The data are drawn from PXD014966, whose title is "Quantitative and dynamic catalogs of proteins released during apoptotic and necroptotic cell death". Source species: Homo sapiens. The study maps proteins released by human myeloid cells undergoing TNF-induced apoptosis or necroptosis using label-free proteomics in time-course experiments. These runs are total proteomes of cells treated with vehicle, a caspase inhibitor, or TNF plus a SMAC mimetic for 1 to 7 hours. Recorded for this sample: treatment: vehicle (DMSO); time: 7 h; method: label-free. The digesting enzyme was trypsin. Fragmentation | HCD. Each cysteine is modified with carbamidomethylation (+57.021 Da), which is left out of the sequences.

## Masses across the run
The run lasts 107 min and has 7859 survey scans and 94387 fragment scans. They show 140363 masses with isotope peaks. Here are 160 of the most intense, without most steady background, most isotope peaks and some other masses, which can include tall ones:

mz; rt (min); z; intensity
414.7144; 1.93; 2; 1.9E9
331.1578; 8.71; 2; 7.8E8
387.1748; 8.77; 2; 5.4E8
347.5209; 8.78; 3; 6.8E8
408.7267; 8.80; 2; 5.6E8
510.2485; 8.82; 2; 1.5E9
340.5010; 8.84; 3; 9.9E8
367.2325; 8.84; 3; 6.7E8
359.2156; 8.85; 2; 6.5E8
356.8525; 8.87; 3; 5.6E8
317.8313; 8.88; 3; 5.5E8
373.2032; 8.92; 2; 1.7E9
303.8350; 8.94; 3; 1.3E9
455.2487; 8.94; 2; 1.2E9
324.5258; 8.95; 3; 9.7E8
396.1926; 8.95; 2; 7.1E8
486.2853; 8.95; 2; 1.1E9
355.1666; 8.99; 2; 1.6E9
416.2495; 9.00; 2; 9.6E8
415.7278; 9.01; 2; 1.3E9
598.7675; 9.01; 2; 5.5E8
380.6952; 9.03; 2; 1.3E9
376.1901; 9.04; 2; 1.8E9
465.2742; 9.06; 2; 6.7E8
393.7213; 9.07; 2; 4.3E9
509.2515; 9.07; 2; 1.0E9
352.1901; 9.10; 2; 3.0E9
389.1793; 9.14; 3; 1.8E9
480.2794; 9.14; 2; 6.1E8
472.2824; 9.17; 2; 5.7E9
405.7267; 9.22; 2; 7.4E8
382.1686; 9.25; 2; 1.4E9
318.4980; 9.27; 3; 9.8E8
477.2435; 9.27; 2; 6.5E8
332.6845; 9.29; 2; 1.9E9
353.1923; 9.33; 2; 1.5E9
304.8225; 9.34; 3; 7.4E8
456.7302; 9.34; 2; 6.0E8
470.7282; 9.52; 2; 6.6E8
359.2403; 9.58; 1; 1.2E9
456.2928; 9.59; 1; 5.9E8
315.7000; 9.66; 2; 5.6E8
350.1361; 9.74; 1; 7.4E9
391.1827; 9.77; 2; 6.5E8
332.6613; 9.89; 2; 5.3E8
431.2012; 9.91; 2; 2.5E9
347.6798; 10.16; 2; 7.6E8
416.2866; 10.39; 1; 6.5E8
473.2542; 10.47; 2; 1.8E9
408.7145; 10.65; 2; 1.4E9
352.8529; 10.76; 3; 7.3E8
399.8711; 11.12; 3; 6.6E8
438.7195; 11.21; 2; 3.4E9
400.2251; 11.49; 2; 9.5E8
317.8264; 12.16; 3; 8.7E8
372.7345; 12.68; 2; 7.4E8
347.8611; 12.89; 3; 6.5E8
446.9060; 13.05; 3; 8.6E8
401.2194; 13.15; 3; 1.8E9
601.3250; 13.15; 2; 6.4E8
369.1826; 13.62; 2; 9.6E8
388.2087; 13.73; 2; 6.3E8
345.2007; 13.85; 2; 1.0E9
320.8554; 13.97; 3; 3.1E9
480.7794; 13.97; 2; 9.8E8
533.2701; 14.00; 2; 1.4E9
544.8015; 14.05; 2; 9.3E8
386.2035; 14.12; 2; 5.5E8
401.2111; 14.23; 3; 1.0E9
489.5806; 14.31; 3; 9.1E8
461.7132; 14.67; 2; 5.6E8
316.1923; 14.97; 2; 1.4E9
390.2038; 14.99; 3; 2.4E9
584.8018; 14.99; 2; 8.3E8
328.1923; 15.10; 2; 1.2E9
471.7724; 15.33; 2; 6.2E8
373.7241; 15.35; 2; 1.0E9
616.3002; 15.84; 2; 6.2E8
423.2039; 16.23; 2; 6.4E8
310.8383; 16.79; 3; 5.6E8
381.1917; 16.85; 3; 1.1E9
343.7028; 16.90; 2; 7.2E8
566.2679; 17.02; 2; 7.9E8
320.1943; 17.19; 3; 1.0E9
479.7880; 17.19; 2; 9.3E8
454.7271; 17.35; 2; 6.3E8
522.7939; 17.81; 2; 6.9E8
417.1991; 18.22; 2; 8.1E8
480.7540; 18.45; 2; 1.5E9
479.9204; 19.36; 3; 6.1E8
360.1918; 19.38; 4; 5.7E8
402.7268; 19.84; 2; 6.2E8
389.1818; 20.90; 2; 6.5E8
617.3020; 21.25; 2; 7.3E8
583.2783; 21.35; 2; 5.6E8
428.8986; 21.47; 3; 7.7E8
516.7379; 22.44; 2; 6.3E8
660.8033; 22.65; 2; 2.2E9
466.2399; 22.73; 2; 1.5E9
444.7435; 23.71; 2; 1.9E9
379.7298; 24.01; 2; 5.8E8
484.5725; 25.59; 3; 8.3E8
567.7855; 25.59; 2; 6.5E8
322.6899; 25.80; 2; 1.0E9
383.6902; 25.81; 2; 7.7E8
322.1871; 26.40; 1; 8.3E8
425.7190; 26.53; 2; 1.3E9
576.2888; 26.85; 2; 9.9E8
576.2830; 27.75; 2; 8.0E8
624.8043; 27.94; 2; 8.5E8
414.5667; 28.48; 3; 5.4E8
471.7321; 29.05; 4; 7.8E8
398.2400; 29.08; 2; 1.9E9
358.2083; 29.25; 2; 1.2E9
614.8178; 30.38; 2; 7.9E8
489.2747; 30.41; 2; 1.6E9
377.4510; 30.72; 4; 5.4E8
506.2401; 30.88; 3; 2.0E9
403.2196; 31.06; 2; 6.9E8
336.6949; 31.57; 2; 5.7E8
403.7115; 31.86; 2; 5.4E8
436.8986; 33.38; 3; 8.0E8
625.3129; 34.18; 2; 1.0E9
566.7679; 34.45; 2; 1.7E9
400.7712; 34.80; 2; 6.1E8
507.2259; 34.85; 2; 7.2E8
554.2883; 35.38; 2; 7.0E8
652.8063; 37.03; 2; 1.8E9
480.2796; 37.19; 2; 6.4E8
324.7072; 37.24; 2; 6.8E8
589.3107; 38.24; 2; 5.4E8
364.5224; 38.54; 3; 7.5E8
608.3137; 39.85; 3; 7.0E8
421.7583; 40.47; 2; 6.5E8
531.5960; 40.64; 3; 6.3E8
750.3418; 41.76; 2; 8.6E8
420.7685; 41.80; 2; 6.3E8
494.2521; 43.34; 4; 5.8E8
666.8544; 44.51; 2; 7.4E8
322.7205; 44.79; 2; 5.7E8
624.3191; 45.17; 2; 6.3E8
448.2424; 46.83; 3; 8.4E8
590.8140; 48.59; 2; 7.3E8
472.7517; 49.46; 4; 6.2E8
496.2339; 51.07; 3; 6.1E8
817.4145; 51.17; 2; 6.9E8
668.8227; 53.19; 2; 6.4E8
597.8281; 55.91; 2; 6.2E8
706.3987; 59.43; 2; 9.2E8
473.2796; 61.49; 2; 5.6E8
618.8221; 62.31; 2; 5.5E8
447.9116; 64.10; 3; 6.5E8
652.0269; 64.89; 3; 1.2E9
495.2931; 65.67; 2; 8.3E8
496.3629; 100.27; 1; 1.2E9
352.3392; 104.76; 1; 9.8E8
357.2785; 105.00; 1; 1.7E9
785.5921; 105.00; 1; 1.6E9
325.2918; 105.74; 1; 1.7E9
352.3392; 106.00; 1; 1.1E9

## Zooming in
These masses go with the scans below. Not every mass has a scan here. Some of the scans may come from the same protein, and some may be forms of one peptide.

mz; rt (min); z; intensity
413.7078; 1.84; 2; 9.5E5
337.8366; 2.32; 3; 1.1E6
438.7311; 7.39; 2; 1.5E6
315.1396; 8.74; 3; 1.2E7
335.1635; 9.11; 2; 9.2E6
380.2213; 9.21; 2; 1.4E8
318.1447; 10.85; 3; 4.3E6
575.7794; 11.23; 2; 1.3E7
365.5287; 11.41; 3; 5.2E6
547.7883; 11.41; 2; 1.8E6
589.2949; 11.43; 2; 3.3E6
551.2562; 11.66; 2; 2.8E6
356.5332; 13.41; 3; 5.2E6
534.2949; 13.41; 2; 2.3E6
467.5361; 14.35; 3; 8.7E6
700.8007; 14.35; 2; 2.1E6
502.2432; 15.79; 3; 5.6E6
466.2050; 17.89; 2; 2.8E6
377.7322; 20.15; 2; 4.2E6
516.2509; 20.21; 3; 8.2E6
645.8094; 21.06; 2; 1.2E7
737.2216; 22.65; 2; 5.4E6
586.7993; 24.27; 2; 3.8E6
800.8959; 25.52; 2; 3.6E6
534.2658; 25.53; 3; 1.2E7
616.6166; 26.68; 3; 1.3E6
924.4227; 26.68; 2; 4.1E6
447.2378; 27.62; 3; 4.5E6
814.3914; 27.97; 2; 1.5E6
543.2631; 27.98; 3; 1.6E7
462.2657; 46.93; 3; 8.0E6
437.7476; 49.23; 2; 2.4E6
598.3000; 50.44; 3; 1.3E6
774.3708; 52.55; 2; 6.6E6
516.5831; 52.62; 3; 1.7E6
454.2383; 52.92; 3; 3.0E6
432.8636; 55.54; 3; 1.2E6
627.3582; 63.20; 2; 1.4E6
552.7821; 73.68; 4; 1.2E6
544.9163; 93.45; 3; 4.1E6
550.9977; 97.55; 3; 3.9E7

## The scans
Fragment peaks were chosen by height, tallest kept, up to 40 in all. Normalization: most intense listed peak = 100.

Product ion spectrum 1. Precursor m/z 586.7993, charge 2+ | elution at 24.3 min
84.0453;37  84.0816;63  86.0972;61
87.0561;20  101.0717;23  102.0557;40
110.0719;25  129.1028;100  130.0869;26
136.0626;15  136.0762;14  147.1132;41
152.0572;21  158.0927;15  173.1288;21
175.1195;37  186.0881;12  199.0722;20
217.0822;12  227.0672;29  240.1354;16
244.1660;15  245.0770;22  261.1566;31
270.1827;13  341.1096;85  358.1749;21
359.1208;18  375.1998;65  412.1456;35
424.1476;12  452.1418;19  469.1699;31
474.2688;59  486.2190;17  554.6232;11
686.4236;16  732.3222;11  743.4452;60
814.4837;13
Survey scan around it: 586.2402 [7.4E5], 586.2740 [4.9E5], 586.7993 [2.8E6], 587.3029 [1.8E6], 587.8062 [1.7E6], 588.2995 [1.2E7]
Explained peaks:
84.05	imm E-18
84.08	imm K-17
86.10	imm L/I
87.06	imm N
102.06	a1
129.10	y1-18
130.09	y1-17
147.11	y1
158.09	int(NA-28)
186.09	int(NA)
217.08	a2
227.07	b2-18
245.08	b2
261.16	y2
270.18	int(GVI)
341.11	b3-18
358.17	y3-17
359.12	b3
375.20	y3
412.15	b4-18
469.17	b5-18
474.27	y4
686.42	y6
743.45	y7
814.48	y8
Proposed sequence: EDNAGVIVNNK
Probability: 99%
Competing matches: none close
Source protein: Large ribosomal subunit protein uL14 (RPL23, P62829)

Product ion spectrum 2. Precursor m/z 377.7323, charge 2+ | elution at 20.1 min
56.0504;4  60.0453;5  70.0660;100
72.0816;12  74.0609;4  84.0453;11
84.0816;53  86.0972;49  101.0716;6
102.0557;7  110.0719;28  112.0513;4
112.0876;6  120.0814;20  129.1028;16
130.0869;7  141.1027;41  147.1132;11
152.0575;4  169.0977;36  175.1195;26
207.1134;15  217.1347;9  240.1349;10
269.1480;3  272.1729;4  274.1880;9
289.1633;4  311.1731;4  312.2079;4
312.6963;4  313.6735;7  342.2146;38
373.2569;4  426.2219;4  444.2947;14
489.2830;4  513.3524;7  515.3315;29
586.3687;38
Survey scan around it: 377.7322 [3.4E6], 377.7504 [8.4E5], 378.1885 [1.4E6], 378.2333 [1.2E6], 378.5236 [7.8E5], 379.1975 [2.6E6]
Explained peaks:
70.07	imm P
72.08	imm V
112.09	imm R-17
141.10	a2
169.10	b2
175.12	y1
240.13	b3
274.19	y2
311.17	b4
342.21	y7^2
373.26	y3
444.29	y4
515.33	y5
586.37	y6
Proposed sequence: APAAAVVR
Probability: 99%
Competing matches: none close
Source protein: ATP-dependent RNA helicase DHX29 (DHX29, Q7Z478)

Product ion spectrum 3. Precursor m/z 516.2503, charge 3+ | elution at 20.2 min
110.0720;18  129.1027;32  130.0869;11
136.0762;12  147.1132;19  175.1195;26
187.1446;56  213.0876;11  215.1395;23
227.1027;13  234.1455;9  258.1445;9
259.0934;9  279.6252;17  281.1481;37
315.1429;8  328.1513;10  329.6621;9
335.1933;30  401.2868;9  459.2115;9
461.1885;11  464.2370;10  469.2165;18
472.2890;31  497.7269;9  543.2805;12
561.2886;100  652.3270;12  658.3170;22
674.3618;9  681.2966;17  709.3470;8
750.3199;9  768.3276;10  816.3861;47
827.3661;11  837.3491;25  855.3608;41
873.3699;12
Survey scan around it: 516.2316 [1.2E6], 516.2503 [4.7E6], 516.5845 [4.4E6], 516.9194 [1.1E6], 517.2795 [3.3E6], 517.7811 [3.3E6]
Explained peaks:
129.10	y1-18
130.09	y1-17
147.11	y1
213.09	int(PD)
227.10	int(PE)
234.15	y2
281.15	y5^2
328.15	int(PET)
335.19	y3
464.24	y4
469.22	b4-18
543.28	y5-18
561.29	y5
652.33	y12^2
681.30	b6-18
709.35	y13^2
768.33	b7-18
855.36	b8-18
873.37	b8
Proposed sequence: ENSRPDSSLPETSK
Probability: 99%
Competing matches: none close
Source protein: DNA repair protein XRCC4 (XRCC4, Q13426)

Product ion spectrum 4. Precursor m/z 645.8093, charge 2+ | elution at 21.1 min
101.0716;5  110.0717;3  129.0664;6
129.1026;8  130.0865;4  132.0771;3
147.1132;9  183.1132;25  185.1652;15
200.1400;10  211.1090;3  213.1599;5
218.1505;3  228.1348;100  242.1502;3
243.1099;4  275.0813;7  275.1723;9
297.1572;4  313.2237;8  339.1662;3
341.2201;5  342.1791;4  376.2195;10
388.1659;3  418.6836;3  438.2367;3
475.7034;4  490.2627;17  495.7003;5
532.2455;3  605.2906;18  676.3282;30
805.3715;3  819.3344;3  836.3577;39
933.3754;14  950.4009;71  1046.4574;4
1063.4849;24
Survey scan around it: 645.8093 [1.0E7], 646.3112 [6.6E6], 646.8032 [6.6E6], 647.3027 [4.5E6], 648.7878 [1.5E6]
Explained peaks:
101.07	a2
129.07	b2
129.10	y1-18
130.09	y1-17
147.11	y1
185.17	int(VI-28)
200.14	a3
213.16	int(VI)
218.15	y2
228.13	b3
275.08	int(NC)
275.17	y3
313.22	a4
341.22	b4
376.22	y4
388.17	int(INC)
418.68	y8^2
438.24	b5-17
475.70	y9^2
490.26	y5
532.25	y10^2
605.29	y6
676.33	y7
819.33	y8-17
836.36	y8
933.38	y9-17
950.40	y9
1046.46	y10-17
1063.48	y10
Proposed sequence: GAVINCADNTGAK
Probability: 99%
Competing matches: none close
Source protein: Large ribosomal subunit protein uL14 (RPL23, P62829)

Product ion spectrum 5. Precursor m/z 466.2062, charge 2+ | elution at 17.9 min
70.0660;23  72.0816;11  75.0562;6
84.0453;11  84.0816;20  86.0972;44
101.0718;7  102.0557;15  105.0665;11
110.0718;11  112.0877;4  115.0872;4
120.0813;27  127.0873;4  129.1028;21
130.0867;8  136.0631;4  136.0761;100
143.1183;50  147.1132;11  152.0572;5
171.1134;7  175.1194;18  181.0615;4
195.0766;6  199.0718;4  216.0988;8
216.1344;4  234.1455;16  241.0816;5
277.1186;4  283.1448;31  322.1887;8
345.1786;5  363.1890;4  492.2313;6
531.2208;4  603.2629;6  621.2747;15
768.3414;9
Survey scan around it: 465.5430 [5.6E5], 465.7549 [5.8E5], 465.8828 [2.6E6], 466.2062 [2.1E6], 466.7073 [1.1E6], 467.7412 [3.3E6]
Explained peaks:
84.05	imm E-18
84.08	imm K-17
102.06	imm E
120.08	imm F
129.10	y1-18
130.09	y1-17
136.08	imm Y
147.11	y1
216.13	y2-18
234.15	y2
277.12	int(FE)
283.14	a2
345.18	y3-18
363.19	y3
492.23	y4
603.26	y5-18
621.27	y5
768.34	y6
Proposed sequence: YFEEESK
Probability: 99%
Competing matches: none close
Source protein: Golgin subfamily A member 8N (GOLGA8N, F8WBI6) (or a close relative)

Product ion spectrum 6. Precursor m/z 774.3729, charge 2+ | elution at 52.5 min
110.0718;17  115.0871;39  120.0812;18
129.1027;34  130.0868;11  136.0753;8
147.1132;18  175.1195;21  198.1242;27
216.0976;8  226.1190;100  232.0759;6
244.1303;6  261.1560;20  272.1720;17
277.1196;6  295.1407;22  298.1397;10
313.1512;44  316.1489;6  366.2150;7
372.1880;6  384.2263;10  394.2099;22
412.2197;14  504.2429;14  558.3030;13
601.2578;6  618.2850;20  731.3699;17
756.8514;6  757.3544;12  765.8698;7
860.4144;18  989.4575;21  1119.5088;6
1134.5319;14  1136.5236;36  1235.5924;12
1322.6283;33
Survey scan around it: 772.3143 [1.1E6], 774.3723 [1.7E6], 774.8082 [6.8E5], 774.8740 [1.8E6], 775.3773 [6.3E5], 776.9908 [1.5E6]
Explained peaks:
120.08	imm F
129.10	y1-18
130.09	y1-17
147.11	y1
198.12	a2
216.10	int(QS)
226.12	b2
244.13	y2-17
261.16	y2
277.12	int(FE)
295.14	b3-18
313.15	b3
372.19	y3-18
384.23	a4
394.21	b4-18
412.22	b4
504.24	y4
601.26	y5-17
618.29	y5
731.37	y6
860.41	y7
989.46	y8
1136.52	y9
1235.59	y10
1322.63	y11
Proposed sequence: PQSVFEELNNENK
Probability: 99%
Competing matches: none close
Source protein: Golgin subfamily A member 8N (GOLGA8N, F8WBI6) (or a close relative)

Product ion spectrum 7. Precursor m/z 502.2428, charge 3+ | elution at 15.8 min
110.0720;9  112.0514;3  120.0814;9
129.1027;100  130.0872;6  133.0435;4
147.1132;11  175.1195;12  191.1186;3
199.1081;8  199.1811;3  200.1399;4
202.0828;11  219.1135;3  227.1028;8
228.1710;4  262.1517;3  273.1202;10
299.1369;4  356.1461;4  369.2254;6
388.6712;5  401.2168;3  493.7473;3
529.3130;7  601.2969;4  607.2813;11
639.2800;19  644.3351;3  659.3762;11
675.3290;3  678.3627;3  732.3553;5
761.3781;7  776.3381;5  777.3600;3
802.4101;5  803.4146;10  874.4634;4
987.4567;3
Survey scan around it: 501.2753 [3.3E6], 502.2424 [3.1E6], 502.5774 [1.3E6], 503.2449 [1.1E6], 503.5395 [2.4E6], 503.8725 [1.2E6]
Explained peaks:
129.10	y1-18
130.09	y1-17
147.11	y1
228.17	b2
529.31	y4
607.28	y10-64^2
639.28	y10^2
644.34	y5
987.46	y8-64
Proposed sequence: VKPEEMM[Oxidation]DERPK
Probability: 45%
Competing matches: VKPEEM[Oxidation]MDERPK - 40%
Source protein: Apoptotic chromatin condensation inducer in the nucleus (ACIN1, Q9UKV3)

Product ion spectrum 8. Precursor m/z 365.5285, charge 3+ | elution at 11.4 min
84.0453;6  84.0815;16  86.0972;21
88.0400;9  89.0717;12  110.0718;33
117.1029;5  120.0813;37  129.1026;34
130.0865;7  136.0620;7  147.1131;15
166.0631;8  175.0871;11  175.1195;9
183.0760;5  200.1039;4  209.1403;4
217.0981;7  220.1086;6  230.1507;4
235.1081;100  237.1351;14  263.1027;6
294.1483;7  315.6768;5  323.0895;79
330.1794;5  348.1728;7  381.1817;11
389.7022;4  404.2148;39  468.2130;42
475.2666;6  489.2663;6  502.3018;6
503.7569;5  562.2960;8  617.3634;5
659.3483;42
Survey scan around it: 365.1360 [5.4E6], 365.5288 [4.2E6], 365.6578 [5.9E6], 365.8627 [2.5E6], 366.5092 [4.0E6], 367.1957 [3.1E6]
Explained peaks:
84.05	imm Q-17
110.07	imm H
175.12	y1
183.08	b2-17
200.10	b2
330.18	y6^2
389.70	y7-18^2
475.27	y4
503.76	y9-17^2
562.30	y5
659.35	y6
Proposed sequence: AQVHPSSVNR
Probability: 99%
Competing matches: none close
Source protein: ATP-dependent RNA helicase DHX29 (DHX29, Q7Z478)

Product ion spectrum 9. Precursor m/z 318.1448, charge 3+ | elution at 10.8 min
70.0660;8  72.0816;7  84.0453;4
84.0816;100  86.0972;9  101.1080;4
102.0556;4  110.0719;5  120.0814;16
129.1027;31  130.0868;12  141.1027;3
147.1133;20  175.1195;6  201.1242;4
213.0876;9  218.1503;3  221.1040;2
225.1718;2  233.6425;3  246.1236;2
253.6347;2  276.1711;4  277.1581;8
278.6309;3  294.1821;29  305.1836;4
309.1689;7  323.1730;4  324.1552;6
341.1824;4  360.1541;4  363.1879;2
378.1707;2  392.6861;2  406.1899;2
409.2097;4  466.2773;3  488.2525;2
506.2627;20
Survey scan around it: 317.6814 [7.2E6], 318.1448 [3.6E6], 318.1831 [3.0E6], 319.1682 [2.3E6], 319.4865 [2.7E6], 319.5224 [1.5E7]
Explained peaks:
84.05	imm E-18
84.08	imm K-17
101.11	imm K
102.06	imm E
110.07	imm H
120.08	imm F
129.10	y1-18
130.09	y1-17
147.11	y1
201.12	y2-17
218.15	y2
305.18	y3
Proposed sequence: SM[Oxidation]HEFSAK
Probability: 90%
Competing matches: none close
Source protein: Phospholipid hydroperoxide glutathione peroxidase GPX4 (GPX4, P36969)

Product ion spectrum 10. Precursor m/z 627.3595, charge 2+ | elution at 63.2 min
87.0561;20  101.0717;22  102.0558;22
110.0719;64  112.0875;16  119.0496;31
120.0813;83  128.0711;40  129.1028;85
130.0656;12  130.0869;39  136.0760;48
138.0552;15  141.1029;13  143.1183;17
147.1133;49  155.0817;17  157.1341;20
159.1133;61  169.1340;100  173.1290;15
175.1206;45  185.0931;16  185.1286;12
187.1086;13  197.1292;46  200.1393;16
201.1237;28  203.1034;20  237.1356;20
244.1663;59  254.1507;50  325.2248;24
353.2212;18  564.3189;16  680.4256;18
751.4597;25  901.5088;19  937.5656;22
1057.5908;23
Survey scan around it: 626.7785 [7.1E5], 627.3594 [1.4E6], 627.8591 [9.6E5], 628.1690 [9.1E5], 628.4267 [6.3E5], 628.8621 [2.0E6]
Explained peaks:
129.10	y1-18
130.09	y1-17
147.11	y1
169.13	a2
197.13	b2
244.17	y2
254.15	b3
325.22	a4
353.22	b4
564.32	b7-18
901.51	y9
1057.59	y11
Proposed sequence: PVGVAASLSDIPK
Probability: 80%
Competing matches: none close
Source protein: Genetic suppressor element 1 (GSE1, Q14687), if the peptide is right

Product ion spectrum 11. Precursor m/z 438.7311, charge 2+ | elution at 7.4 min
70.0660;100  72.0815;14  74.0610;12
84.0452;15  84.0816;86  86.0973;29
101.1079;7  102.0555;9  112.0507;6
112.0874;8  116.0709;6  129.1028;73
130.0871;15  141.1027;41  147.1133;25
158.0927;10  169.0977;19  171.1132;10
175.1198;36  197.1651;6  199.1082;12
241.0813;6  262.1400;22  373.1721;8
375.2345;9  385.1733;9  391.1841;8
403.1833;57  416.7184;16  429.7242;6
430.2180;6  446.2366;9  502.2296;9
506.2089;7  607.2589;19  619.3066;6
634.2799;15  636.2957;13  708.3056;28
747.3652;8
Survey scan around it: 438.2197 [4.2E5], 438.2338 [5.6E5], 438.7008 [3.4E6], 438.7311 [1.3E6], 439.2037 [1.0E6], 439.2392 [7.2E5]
Explained peaks:
72.08	imm V
74.06	a1
84.05	imm E-18
102.06	imm E
112.09	imm R-17
158.09	y1-17
175.12	y1
375.23	y3
429.72	p-18^2
430.22	p-17^2
502.23	b4
619.31	y5
Proposed sequence: TREDTVR
Probability: 90%
Competing matches: none close
Source protein: Anaphase-promoting complex subunit 2 (ANAPC2, Q9UJX6) (or a close relative)
Probable second peptide in the scan: APTTDEDK (2+), giving y1 147.11, b2 169.10, y2 262.14, y3 391.18, y4 506.21, y5 607.26, y6 708.31

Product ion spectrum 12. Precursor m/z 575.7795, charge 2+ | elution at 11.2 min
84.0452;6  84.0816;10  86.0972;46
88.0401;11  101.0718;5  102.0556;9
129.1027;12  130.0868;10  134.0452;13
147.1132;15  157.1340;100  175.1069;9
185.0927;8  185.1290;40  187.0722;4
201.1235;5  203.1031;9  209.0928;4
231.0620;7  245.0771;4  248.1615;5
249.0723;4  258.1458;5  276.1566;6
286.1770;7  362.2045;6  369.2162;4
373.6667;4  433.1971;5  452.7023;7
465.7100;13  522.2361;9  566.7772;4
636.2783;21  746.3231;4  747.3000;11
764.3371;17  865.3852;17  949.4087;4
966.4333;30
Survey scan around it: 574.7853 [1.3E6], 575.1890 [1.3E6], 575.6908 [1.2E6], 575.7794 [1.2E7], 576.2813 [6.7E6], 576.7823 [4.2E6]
Explained peaks:
84.05	imm Q-17
84.08	imm K-17
86.10	imm L/I
101.07	imm Q
129.10	y1-18
130.09	y1-17
147.11	y1
157.13	a2
175.11	int(TT-28)
185.09	int(TT-18)
185.13	b2
203.10	int(TT)
248.16	y2
286.18	b3
362.20	y3
369.22	b4-18
373.67	y6-18^2
433.20	y7^2
522.24	y4
566.78	p-18^2
636.28	y5
746.32	y6-18
764.34	y6
865.39	y7
949.41	y8-17
966.43	y8
Proposed sequence: AITTQNCNTK
Probability: 99%
Competing matches: none close
Source protein: Mothers against decapentaplegic homolog 2 (SMAD2, Q15796)

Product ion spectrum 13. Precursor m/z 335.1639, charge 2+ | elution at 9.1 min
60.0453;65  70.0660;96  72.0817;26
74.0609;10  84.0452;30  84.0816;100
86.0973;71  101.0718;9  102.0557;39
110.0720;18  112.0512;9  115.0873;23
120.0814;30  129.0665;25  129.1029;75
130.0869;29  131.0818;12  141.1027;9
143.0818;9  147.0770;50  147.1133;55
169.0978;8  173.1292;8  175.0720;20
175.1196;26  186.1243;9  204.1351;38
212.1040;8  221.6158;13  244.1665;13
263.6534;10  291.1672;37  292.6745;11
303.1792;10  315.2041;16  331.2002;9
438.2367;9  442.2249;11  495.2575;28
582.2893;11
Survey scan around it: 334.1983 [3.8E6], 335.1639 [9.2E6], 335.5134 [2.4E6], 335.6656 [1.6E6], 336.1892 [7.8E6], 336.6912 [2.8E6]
Explained peaks:
60.05	a1
84.08	imm K-17
120.08	imm F
129.10	y1-18
130.09	y1-17
147.08	a2
147.11	y1
175.07	b2
186.12	y2-18
204.14	y2
291.17	y3
438.24	y4
495.26	y5
582.29	y6
Proposed sequence: SSGFSGK
Probability: 99%
Competing matches: none close
Source protein: Probable ATP-dependent RNA helicase DDX46 (DDX46, Q7L014)

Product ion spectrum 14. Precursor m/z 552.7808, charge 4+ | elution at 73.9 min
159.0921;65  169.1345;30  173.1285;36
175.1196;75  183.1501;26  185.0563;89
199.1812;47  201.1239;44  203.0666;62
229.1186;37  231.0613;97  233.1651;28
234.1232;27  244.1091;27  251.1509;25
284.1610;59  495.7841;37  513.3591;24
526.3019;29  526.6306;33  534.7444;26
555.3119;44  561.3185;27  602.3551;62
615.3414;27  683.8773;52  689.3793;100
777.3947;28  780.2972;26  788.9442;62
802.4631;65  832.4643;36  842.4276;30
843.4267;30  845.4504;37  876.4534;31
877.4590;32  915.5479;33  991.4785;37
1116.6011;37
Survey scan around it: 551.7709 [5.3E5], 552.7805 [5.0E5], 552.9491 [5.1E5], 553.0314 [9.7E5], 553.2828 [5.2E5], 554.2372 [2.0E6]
Explained peaks:
159.09	imm W
203.07	a2
231.06	b2
526.30	y15^3
555.31	y16^3
615.34	y12^2
683.88	y13^2
788.94	y15^2
832.46	y16^2
1116.60	y11
Proposed sequence: DDAGWSPLHIAASAGRDEIVK
Probability: 90%
Competing matches: none close
Source protein: 26S proteasome non-ATPase regulatory subunit 10 (PSMD10, O75832)

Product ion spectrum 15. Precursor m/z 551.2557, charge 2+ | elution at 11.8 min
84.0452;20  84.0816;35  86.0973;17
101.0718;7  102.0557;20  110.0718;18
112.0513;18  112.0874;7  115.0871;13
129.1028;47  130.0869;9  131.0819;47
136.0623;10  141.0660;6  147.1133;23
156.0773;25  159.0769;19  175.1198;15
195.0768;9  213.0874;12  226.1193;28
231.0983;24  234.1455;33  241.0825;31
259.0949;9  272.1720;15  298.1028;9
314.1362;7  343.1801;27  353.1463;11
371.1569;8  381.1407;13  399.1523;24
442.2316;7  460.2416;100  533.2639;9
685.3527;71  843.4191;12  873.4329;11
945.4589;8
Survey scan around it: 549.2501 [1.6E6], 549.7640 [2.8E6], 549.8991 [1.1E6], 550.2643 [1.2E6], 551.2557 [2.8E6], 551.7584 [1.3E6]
Explained peaks:
84.05	imm E-18
84.08	imm K-17
101.07	imm Q
102.06	a1
129.10	y1-18
130.09	y1-17
131.08	int(GT-28)
141.07	int(GT-18)
147.11	y1
159.08	int(GT)
226.12	int(PQ)
231.10	a2
234.15	y2
241.08	b2-18
259.09	b2
298.10	b3-18
314.14	int(PES)
343.18	y6^2
399.15	b4-18
442.23	y4-18
460.24	y4
685.35	y6
843.42	y8
Proposed sequence: EEGTPQPESK
Probability: 99%
Competing matches: none close
Source protein: AT-rich interactive domain-containing protein 1B (ARID1B, Q8NFD5)

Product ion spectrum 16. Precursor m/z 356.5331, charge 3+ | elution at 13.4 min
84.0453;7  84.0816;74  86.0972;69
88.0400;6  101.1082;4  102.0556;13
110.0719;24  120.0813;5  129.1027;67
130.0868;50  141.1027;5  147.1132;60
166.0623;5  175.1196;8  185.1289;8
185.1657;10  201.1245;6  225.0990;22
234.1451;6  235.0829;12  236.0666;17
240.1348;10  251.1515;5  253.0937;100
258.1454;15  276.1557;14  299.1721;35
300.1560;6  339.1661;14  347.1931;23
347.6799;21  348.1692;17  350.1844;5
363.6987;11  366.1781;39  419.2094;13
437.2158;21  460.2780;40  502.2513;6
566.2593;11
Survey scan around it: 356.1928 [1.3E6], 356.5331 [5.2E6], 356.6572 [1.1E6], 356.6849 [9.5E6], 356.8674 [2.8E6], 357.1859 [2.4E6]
Explained peaks:
84.05	imm E-18
84.08	imm K-17
86.10	imm L/I
101.11	imm K
102.06	imm E
110.07	imm H
129.10	y1-18
130.09	y1-17
147.11	y1
185.17	a2
234.15	y2
240.13	b4^2
348.17	int(VEH-18)
363.70	y6^2
366.18	int(VEH)
419.21	y7-18^2
Proposed sequence: IVEHQNLSK
Probability: 99%
Competing matches: none close
Source protein: ESF1 homolog (ESF1, Q9H501)

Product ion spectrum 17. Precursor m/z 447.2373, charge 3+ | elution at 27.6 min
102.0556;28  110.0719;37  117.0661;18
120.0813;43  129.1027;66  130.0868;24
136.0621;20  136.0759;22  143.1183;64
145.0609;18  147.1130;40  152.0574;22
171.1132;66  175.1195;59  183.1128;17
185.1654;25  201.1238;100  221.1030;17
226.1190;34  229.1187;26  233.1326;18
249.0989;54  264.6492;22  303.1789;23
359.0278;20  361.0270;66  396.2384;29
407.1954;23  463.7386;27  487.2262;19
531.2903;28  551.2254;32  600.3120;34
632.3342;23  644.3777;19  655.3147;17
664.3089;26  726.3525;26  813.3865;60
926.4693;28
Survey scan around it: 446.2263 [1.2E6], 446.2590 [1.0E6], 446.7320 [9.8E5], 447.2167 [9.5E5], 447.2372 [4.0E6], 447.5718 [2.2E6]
Explained peaks:
102.06	imm E
110.07	imm H
117.07	a2
129.10	y1-18
130.09	y1-17
145.06	b2
147.11	y1
226.12	b3-18
407.20	y7^2
463.74	y8^2
655.31	y5
726.35	y6
813.39	y7
926.47	y8
Proposed sequence: GSVAVLSAEQNHK
Probability: 99%
Competing matches: none close
Source protein: Genetic suppressor element 1 (GSE1, Q14687)

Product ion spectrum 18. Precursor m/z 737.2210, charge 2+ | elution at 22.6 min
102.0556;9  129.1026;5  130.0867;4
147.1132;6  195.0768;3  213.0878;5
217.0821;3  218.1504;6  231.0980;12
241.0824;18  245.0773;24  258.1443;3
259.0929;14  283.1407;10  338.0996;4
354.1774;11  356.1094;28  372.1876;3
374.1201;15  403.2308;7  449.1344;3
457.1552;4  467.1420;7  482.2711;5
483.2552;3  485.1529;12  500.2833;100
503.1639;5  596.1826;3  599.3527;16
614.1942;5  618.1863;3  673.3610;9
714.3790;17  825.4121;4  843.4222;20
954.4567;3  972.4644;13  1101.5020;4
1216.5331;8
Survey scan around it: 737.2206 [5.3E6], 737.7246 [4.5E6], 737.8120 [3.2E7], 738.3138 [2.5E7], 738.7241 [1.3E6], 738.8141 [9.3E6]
Explained peaks: nothing assigned
Proposed sequence: unassigned
Part of the spectrum fits: EEDEEEDVPGQAK (2+), giving y1 147.11, y2 218.15, b2 259.09, b3 374.12, y4 403.23, y5 500.28, b4 503.16, y6 599.35, y7 714.38, y8 843.42, y9 972.46, y10 1101.50, y11 1216.53

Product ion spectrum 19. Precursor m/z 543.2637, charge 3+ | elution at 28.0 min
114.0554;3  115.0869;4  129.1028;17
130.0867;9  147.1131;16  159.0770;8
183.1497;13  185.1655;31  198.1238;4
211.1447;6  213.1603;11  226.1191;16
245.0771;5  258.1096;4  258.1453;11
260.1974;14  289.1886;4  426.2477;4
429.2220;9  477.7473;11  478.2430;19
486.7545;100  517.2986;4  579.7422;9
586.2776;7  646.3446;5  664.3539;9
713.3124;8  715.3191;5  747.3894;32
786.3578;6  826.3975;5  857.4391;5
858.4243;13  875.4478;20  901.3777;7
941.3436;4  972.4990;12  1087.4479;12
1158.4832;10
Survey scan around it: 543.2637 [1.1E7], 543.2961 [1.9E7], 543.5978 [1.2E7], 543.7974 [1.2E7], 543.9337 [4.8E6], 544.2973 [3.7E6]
Explained peaks:
129.10	y1-18
130.09	y1-17
147.11	y1
185.17	a2
213.16	b2
258.11	int(AGE)
258.15	int(TGV)
289.19	y3
426.25	y4
579.74	y11^2
586.28	y5
715.32	y6
786.36	y7
901.38	y8
1087.45	y10
1158.48	y11
Proposed sequence: VLTGVAGEDAECHAAK
Probability: 99%
Competing matches: none close
Source protein: Importin-7 (IPO7, O95373)

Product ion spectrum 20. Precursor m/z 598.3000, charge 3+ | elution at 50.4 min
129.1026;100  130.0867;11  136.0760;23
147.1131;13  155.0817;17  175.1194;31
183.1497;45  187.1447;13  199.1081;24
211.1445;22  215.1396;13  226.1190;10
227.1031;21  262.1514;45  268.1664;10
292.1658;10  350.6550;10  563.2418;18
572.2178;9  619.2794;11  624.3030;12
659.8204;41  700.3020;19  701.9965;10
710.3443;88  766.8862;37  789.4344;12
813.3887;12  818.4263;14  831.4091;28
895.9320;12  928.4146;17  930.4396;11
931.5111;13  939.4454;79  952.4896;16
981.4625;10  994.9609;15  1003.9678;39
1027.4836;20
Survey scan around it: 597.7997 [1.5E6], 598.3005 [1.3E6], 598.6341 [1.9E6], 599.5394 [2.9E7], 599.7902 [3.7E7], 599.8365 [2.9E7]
Explained peaks:
175.12	y1
183.15	a2
211.14	b2
262.15	y2
350.66	y6^2
563.24	y5
700.30	y6
813.39	y7
928.41	y8
1027.48	y9
Proposed sequence: PLAGQEAVVDLHADDSR
Probability: 98%
Competing matches: none close
Source protein: Apoptotic chromatin condensation inducer in the nucleus (ACIN1, Q9UKV3)

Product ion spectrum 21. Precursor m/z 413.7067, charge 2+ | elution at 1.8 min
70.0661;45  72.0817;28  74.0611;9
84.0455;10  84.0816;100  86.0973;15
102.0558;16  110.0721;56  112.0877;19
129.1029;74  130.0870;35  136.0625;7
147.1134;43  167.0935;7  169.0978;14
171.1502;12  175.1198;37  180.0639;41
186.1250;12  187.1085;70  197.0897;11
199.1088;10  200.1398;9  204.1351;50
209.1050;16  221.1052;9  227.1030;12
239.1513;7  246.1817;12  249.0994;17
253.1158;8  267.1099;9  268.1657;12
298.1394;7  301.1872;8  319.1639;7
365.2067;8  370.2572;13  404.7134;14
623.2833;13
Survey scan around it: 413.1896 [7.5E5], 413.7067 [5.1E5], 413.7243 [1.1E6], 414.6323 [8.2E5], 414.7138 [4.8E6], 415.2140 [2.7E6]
Explained peaks:
84.05	imm E-18
84.08	imm K-17
86.10	imm L/I
102.06	imm E
110.07	imm H
129.10	y1-18
130.09	y1-17
147.11	y1
186.13	y2-18
187.11	y2-17
204.14	y2
249.10	b2-17
319.16	y3
623.28	b5
Proposed sequence: QHEIDGK
Probability: 90%
Competing matches: none close
Source protein: Sex comb on midleg-like protein 2 (SCML2, Q9UQR0)

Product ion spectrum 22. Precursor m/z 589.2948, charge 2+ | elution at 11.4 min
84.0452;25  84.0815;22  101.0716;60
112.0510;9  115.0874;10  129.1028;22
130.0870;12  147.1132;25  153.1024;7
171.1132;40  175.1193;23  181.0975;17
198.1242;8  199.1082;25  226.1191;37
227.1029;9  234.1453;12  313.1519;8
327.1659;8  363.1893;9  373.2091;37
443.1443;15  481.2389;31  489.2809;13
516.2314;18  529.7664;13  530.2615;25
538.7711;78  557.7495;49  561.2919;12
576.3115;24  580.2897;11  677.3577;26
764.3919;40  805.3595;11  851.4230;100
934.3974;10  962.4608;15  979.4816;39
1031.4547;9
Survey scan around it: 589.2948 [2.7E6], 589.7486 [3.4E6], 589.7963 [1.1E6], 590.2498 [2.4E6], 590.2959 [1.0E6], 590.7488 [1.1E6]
Explained peaks:
84.05	imm Q-17
101.07	imm Q
171.11	a2
175.12	y1
181.10	b2-18
198.12	int(PQ-28)
199.11	b2
226.12	int(PQ)
313.15	int(PQS)
327.17	b3
481.24	y9-18^2
489.28	y4
529.77	y10-18^2
530.26	y10-17^2
538.77	y10^2
576.31	y5
580.29	p-18^2
677.36	y6
764.39	y7
851.42	y8
962.46	y9-17
979.48	y9
Proposed sequence: TPQSSTSSVQR
Probability: 99%
Competing matches: none close
Source protein: Sex comb on midleg-like protein 2 (SCML2, Q9UQR0)

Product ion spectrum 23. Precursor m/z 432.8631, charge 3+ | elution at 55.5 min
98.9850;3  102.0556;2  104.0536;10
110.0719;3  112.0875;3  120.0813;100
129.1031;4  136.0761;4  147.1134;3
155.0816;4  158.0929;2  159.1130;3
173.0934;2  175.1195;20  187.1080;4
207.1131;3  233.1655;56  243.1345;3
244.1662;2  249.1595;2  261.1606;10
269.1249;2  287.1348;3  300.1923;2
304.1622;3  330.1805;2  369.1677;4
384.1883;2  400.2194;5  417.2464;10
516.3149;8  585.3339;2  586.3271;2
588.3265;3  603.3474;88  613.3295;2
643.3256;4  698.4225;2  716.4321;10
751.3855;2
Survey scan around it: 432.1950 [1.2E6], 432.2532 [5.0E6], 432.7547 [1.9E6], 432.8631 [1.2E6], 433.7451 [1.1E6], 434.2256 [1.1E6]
Explained peaks: nothing assigned
Proposed sequence: unassigned

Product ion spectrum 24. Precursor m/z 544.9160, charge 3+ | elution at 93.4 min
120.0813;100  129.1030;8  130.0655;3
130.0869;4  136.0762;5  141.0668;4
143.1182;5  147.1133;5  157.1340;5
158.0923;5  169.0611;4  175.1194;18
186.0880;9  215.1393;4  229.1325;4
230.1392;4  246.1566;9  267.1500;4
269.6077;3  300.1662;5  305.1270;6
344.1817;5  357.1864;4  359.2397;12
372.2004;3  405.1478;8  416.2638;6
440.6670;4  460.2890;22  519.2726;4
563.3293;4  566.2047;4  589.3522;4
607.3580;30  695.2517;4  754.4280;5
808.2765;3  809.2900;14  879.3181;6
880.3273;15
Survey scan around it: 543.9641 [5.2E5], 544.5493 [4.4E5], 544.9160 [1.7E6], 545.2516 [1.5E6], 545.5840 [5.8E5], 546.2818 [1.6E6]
Explained peaks:
120.08	imm F
158.09	a2
169.06	b2-17
175.12	y1
186.09	b2
215.14	int(TL)
229.13	y2-17
246.16	y2
359.24	y3
460.29	y4
589.35	y5-18
607.36	y5
754.43	y6
808.28	b7
879.32	b8
Proposed sequence: ANINVENAFFTLAR with an iron(III) ion in place of three protons (+52.911 Da) (unlocalised)
Probability: 90%
Competing matches: none close
Source protein: Ras-related protein Rab-8A (RAB8A, P61006)

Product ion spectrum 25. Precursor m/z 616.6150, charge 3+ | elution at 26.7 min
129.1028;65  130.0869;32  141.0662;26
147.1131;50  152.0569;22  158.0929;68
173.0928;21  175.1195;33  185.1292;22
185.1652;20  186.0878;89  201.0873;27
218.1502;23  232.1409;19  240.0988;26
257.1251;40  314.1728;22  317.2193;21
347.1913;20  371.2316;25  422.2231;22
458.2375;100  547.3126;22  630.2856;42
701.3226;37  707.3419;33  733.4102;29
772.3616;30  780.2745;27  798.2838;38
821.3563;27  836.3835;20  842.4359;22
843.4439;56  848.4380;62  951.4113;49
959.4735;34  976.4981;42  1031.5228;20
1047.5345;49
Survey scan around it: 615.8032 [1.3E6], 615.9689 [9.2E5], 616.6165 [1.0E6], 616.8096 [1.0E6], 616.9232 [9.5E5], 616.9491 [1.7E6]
Explained peaks:
141.07	b2-18
158.09	y1-17
175.12	y1
232.14	y2
458.24	y4
630.29	y6
701.32	y7
772.36	y8
836.38	y18-18^2
Proposed sequence: ASATSVSSAGEQAAGDPEGR
Probability: 90%
Competing matches: none close
Source protein: Pantothenate kinase 2, mitochondrial (PANK2, Q9BZ23)

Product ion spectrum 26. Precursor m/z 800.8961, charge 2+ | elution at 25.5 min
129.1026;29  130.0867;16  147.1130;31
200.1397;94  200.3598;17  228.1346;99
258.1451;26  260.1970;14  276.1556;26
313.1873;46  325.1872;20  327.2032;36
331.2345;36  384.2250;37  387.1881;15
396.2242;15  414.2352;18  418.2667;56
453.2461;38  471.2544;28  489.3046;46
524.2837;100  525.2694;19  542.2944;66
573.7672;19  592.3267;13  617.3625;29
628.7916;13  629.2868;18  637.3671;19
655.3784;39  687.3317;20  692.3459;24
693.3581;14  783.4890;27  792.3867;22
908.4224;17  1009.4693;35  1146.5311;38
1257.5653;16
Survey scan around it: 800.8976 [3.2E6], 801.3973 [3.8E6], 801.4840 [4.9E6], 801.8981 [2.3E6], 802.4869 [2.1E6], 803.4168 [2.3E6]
Explained peaks:
129.10	y1-18
130.09	y1-17
147.11	y1
200.14	a2
228.13	b2
258.15	y2-18
276.16	y2
327.20	b3
387.19	y3-18
573.77	y10^2
592.33	b5
628.79	y11-18^2
629.29	y11-17^2
687.33	y12^2
692.35	y6
792.39	p-17^2
908.42	y8
1009.47	y9
1146.53	y10
1257.57	y11-17
Proposed sequence: NIVQHTTDSSLEEK
Probability: 99%
Competing matches: none close
Source protein: ESF1 homolog (ESF1, Q9H501)

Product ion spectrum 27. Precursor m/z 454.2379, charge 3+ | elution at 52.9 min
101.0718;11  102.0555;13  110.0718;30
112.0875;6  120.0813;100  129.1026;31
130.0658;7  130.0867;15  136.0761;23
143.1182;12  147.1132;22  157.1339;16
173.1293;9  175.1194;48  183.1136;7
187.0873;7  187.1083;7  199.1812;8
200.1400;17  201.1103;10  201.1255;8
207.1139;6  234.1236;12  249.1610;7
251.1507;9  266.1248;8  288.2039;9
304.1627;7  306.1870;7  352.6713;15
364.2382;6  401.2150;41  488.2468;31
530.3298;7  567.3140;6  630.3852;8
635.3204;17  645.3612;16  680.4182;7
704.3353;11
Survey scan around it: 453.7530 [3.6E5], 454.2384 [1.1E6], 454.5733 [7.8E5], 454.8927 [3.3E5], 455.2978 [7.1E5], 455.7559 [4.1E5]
Explained peaks:
101.07	imm Q
102.06	imm E
110.07	imm H
112.09	imm R-17
120.08	imm F
175.12	y1
199.18	a2
201.11	y3^2
251.15	int(LH)
266.12	int(HQ)
304.16	y2
352.67	y6-18^2
364.24	b3
401.22	y3
488.25	y4
635.32	y5
704.34	y6-18
Proposed sequence: LLHQFSFSPER
Probability: 98%
Competing matches: none close
Source protein: Anaphase-promoting complex subunit 2 (ANAPC2, Q9UJX6)

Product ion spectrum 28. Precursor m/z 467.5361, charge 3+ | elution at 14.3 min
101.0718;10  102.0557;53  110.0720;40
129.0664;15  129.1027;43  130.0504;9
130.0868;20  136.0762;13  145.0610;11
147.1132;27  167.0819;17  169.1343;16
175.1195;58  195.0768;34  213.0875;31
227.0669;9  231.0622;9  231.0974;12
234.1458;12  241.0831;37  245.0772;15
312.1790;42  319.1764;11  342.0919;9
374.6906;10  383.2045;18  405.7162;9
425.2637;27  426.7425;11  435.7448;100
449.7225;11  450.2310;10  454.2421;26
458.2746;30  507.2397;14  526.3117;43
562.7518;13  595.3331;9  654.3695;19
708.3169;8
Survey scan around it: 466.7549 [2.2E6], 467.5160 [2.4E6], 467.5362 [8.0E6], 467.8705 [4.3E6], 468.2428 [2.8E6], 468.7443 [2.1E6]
Explained peaks:
101.07	imm Q
102.06	a1
110.07	imm H
175.12	y1
227.07	int(ED-18)
231.06	int(DD)
231.10	a2
241.08	b2-18
245.08	int(ED)
312.18	y2
319.18	y5-17^2
383.20	y6-18^2
425.26	y3
449.72	y7^2
507.24	y8^2
526.31	y4
562.75	y9-18^2
654.37	y5
Proposed sequence: EEEDDEQTLHR
Probability: 99%
Competing matches: none close
Source protein: Immunoglobulin-binding protein 1 (IGBP1, P78318)

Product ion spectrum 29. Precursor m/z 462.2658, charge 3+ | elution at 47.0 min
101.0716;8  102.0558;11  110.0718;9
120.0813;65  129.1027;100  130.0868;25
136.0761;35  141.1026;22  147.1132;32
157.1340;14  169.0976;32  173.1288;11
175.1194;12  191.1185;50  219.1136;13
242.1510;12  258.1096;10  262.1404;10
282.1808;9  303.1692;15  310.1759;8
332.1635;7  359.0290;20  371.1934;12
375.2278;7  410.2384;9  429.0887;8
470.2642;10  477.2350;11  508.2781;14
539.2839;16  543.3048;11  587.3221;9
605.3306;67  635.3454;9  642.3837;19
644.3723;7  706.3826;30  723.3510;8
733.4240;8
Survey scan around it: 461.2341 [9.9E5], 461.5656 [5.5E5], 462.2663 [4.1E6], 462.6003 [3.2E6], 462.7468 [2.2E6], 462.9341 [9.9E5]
Explained peaks:
101.07	imm Q
102.06	imm E
129.10	y1-18
130.09	y1-17
136.08	imm Y
141.10	a2
147.11	y1
169.10	b2
242.15	int(IQ)
258.11	int(QE)
282.18	b3
303.17	y5^2
310.18	y2
371.19	int(IQE)
410.24	b4
508.28	y4
539.28	b5
543.30	y9-18^2
587.32	y5-18
605.33	y5
635.35	b6-17
644.37	y11^2
733.42	y6
Proposed sequence: PAIQELKPPTYK
Probability: 99%
Competing matches: none close
Source protein: Small ribosomal subunit protein mS22 (MRPS22, P82650)

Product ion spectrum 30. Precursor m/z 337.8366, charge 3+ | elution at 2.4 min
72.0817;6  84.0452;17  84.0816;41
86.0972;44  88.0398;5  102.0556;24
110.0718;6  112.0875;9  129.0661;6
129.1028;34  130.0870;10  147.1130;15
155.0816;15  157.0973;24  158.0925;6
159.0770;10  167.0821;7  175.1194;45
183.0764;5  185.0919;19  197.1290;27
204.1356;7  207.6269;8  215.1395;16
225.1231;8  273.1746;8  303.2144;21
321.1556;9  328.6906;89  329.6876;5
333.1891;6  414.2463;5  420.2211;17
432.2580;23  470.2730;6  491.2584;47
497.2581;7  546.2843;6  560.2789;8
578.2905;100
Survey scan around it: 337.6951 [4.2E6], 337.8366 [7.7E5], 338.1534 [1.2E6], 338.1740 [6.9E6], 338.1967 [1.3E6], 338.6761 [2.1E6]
Explained peaks:
84.05	imm E-18
86.10	imm L/I
102.06	imm E
110.07	imm H
112.09	imm R-17
158.09	y1-17
175.12	y1
Proposed sequence: ISHQQNER
Probability: 35%
Competing matches: ISHNEQQR - 10%
Source protein: ATP-dependent RNA helicase DHX29 (DHX29, Q7Z478), if the peptide is right

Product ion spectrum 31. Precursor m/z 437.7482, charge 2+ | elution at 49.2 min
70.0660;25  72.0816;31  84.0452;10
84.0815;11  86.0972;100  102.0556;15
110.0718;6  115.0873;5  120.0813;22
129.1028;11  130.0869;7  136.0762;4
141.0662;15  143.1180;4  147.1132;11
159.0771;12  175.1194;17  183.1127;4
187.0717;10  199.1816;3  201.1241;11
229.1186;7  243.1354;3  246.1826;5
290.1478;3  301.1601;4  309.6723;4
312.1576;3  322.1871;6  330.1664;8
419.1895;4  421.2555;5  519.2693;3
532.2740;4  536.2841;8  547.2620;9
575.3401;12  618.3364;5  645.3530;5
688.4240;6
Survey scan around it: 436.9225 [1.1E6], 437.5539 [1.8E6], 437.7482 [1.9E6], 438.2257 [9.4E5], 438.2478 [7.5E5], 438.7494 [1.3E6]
Explained peaks:
72.08	imm V
84.05	imm E-18
84.08	imm K-17
86.10	imm L/I
102.06	imm E
129.10	y1-18
130.09	y1-17
147.11	y1
159.08	a2
183.11	int(LS-18)
187.07	b2
201.12	int(LS)
229.12	int(DL)
243.14	int(EL)
246.18	y2
312.16	int(LSE-18)
330.17	int(LSE)
575.34	y5
688.42	y6
Proposed sequence: ADLSELVK
Probability: 95%
Competing matches: none close
Source protein: Golgin subfamily A member 8N (GOLGA8N, F8WBI6) (or a close relative)

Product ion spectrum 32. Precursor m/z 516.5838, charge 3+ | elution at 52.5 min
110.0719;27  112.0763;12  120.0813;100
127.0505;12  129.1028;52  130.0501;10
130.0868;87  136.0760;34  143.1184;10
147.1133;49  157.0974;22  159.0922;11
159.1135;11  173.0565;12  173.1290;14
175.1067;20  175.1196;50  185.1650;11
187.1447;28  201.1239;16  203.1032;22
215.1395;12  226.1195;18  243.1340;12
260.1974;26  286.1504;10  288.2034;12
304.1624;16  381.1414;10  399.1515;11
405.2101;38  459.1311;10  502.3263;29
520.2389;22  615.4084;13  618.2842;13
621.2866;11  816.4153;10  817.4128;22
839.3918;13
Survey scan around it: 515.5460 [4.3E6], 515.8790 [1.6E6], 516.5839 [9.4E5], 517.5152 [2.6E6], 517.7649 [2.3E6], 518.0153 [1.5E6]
The same neutral mass as scan 6, in a different charge state and at about the same time. Shared peaks include scan 6's b2, y1 and y5.
Explained peaks:
120.08	imm F
129.10	y1-18
130.09	y1-17
147.11	y1
226.12	b2
618.28	y5
Proposed sequence: PQSVFEELNNENK
Probability: 55%
Competing matches: none close
Source protein: Golgin subfamily A member 8N (GOLGA8N, F8WBI6) (or a close relative), if the peptide is right

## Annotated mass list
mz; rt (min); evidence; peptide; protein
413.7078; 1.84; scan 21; QHEIDGK; SCML2
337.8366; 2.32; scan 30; ISHQQNER (only a guess); DHX29, if the peptide is right
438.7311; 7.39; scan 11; TREDTVR; ANAPC2 (or a close relative)
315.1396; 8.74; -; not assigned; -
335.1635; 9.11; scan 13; SSGFSGK; DDX46
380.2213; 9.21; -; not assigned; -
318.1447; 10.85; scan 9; SM[Oxidation]HEFSAK; GPX4
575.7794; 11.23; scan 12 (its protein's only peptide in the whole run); AITTQNCNTK; SMAD2 (rests on one peptide)
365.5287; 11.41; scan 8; AQVHPSSVNR; DHX29
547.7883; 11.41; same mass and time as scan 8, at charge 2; AQVHPSSVNR; DHX29
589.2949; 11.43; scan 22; TPQSSTSSVQR; SCML2
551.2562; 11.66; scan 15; EEGTPQPESK; ARID1B
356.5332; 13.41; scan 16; IVEHQNLSK; ESF1
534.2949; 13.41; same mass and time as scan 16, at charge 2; IVEHQNLSK; ESF1
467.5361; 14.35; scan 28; EEEDDEQTLHR; IGBP1
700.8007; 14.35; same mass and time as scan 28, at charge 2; EEEDDEQTLHR; IGBP1
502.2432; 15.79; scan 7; VKPEEMM[Oxidation]DERPK (site uncertain); ACIN1
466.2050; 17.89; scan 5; YFEEESK; GOLGA8N (or a close relative)
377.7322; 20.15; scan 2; APAAAVVR; DHX29
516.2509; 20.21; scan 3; ENSRPDSSLPETSK; XRCC4
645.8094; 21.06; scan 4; GAVINCADNTGAK; RPL23
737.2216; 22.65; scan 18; not assigned; -
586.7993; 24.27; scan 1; EDNAGVIVNNK; RPL23
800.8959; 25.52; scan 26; NIVQHTTDSSLEEK; ESF1
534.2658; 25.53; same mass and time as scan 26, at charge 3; NIVQHTTDSSLEEK; ESF1
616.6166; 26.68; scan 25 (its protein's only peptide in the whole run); ASATSVSSAGEQAAGDPEGR; PANK2 (rests on one peptide)
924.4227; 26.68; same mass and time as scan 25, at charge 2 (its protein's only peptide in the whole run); ASATSVSSAGEQAAGDPEGR; PANK2 (rests on one peptide)
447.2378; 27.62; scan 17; GSVAVLSAEQNHK; GSE1
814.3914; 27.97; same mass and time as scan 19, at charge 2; VLTGVAGEDAECHAAK; IPO7
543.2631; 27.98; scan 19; VLTGVAGEDAECHAAK; IPO7
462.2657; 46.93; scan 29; PAIQELKPPTYK; MRPS22
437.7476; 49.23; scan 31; ADLSELVK; GOLGA8N (or a close relative)
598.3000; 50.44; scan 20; PLAGQEAVVDLHADDSR; ACIN1
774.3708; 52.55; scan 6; PQSVFEELNNENK; GOLGA8N (or a close relative)
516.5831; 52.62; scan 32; PQSVFEELNNENK (uncertain); GOLGA8N (or a close relative), if the peptide is right
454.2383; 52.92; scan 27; LLHQFSFSPER; ANAPC2
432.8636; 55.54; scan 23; not assigned; -
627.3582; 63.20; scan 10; PVGVAASLSDIPK (uncertain); GSE1, if the peptide is right
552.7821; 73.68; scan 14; DDAGWSPLHIAASAGRDEIVK; PSMD10
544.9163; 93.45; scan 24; ANINVENAFFTLAR plus an iron(III) ion in place of three protons (+52.911 Da), site not determined; RAB8A
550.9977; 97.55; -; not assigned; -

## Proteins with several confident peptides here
- Scans 1 and 4: 2 peptides of Large ribosomal subunit protein uL14 (RPL23, P62829). These scans cover residues 23-35 and 99-109 of its 140 residues.
- Scans 2 and 8: 2 peptides of ATP-dependent RNA helicase DHX29 (DHX29, Q7Z478). These scans cover residues 10-17 and 1254-1263 of its 1369 residues. Scan 30 may belong here too.
- Scans 5, 6 and 31: 3 peptides of Golgin subfamily A member 8N (GOLGA8N, F8WBI6). These scans cover residues 158-164, 370-382 and 467-474 of its 632 residues. Each could also come from a close relative. Scan 32 may belong here too.
- Scans 7 and 20: 2 peptides of Apoptotic chromatin condensation inducer in the nucleus (ACIN1, Q9UKV3). These scans cover residues 314-325 and 880-896 of its 1341 residues.
- Scans 11 and 27: 2 peptides of Anaphase-promoting complex subunit 2 (ANAPC2, Q9UJX6). These scans cover residues 430-436 and 527-537 of its 822 residues. 1 of the peptides could also come from a close relative.
- Scans 16 and 26: 2 peptides of ESF1 homolog (ESF1, Q9H501). These scans cover residues 171-184 and 728-736 of its 851 residues.
- Scans 21 and 22: 2 peptides of Sex comb on midleg-like protein 2 (SCML2, Q9UQR0). These scans cover residues 20-30 and 657-663 of its 700 residues.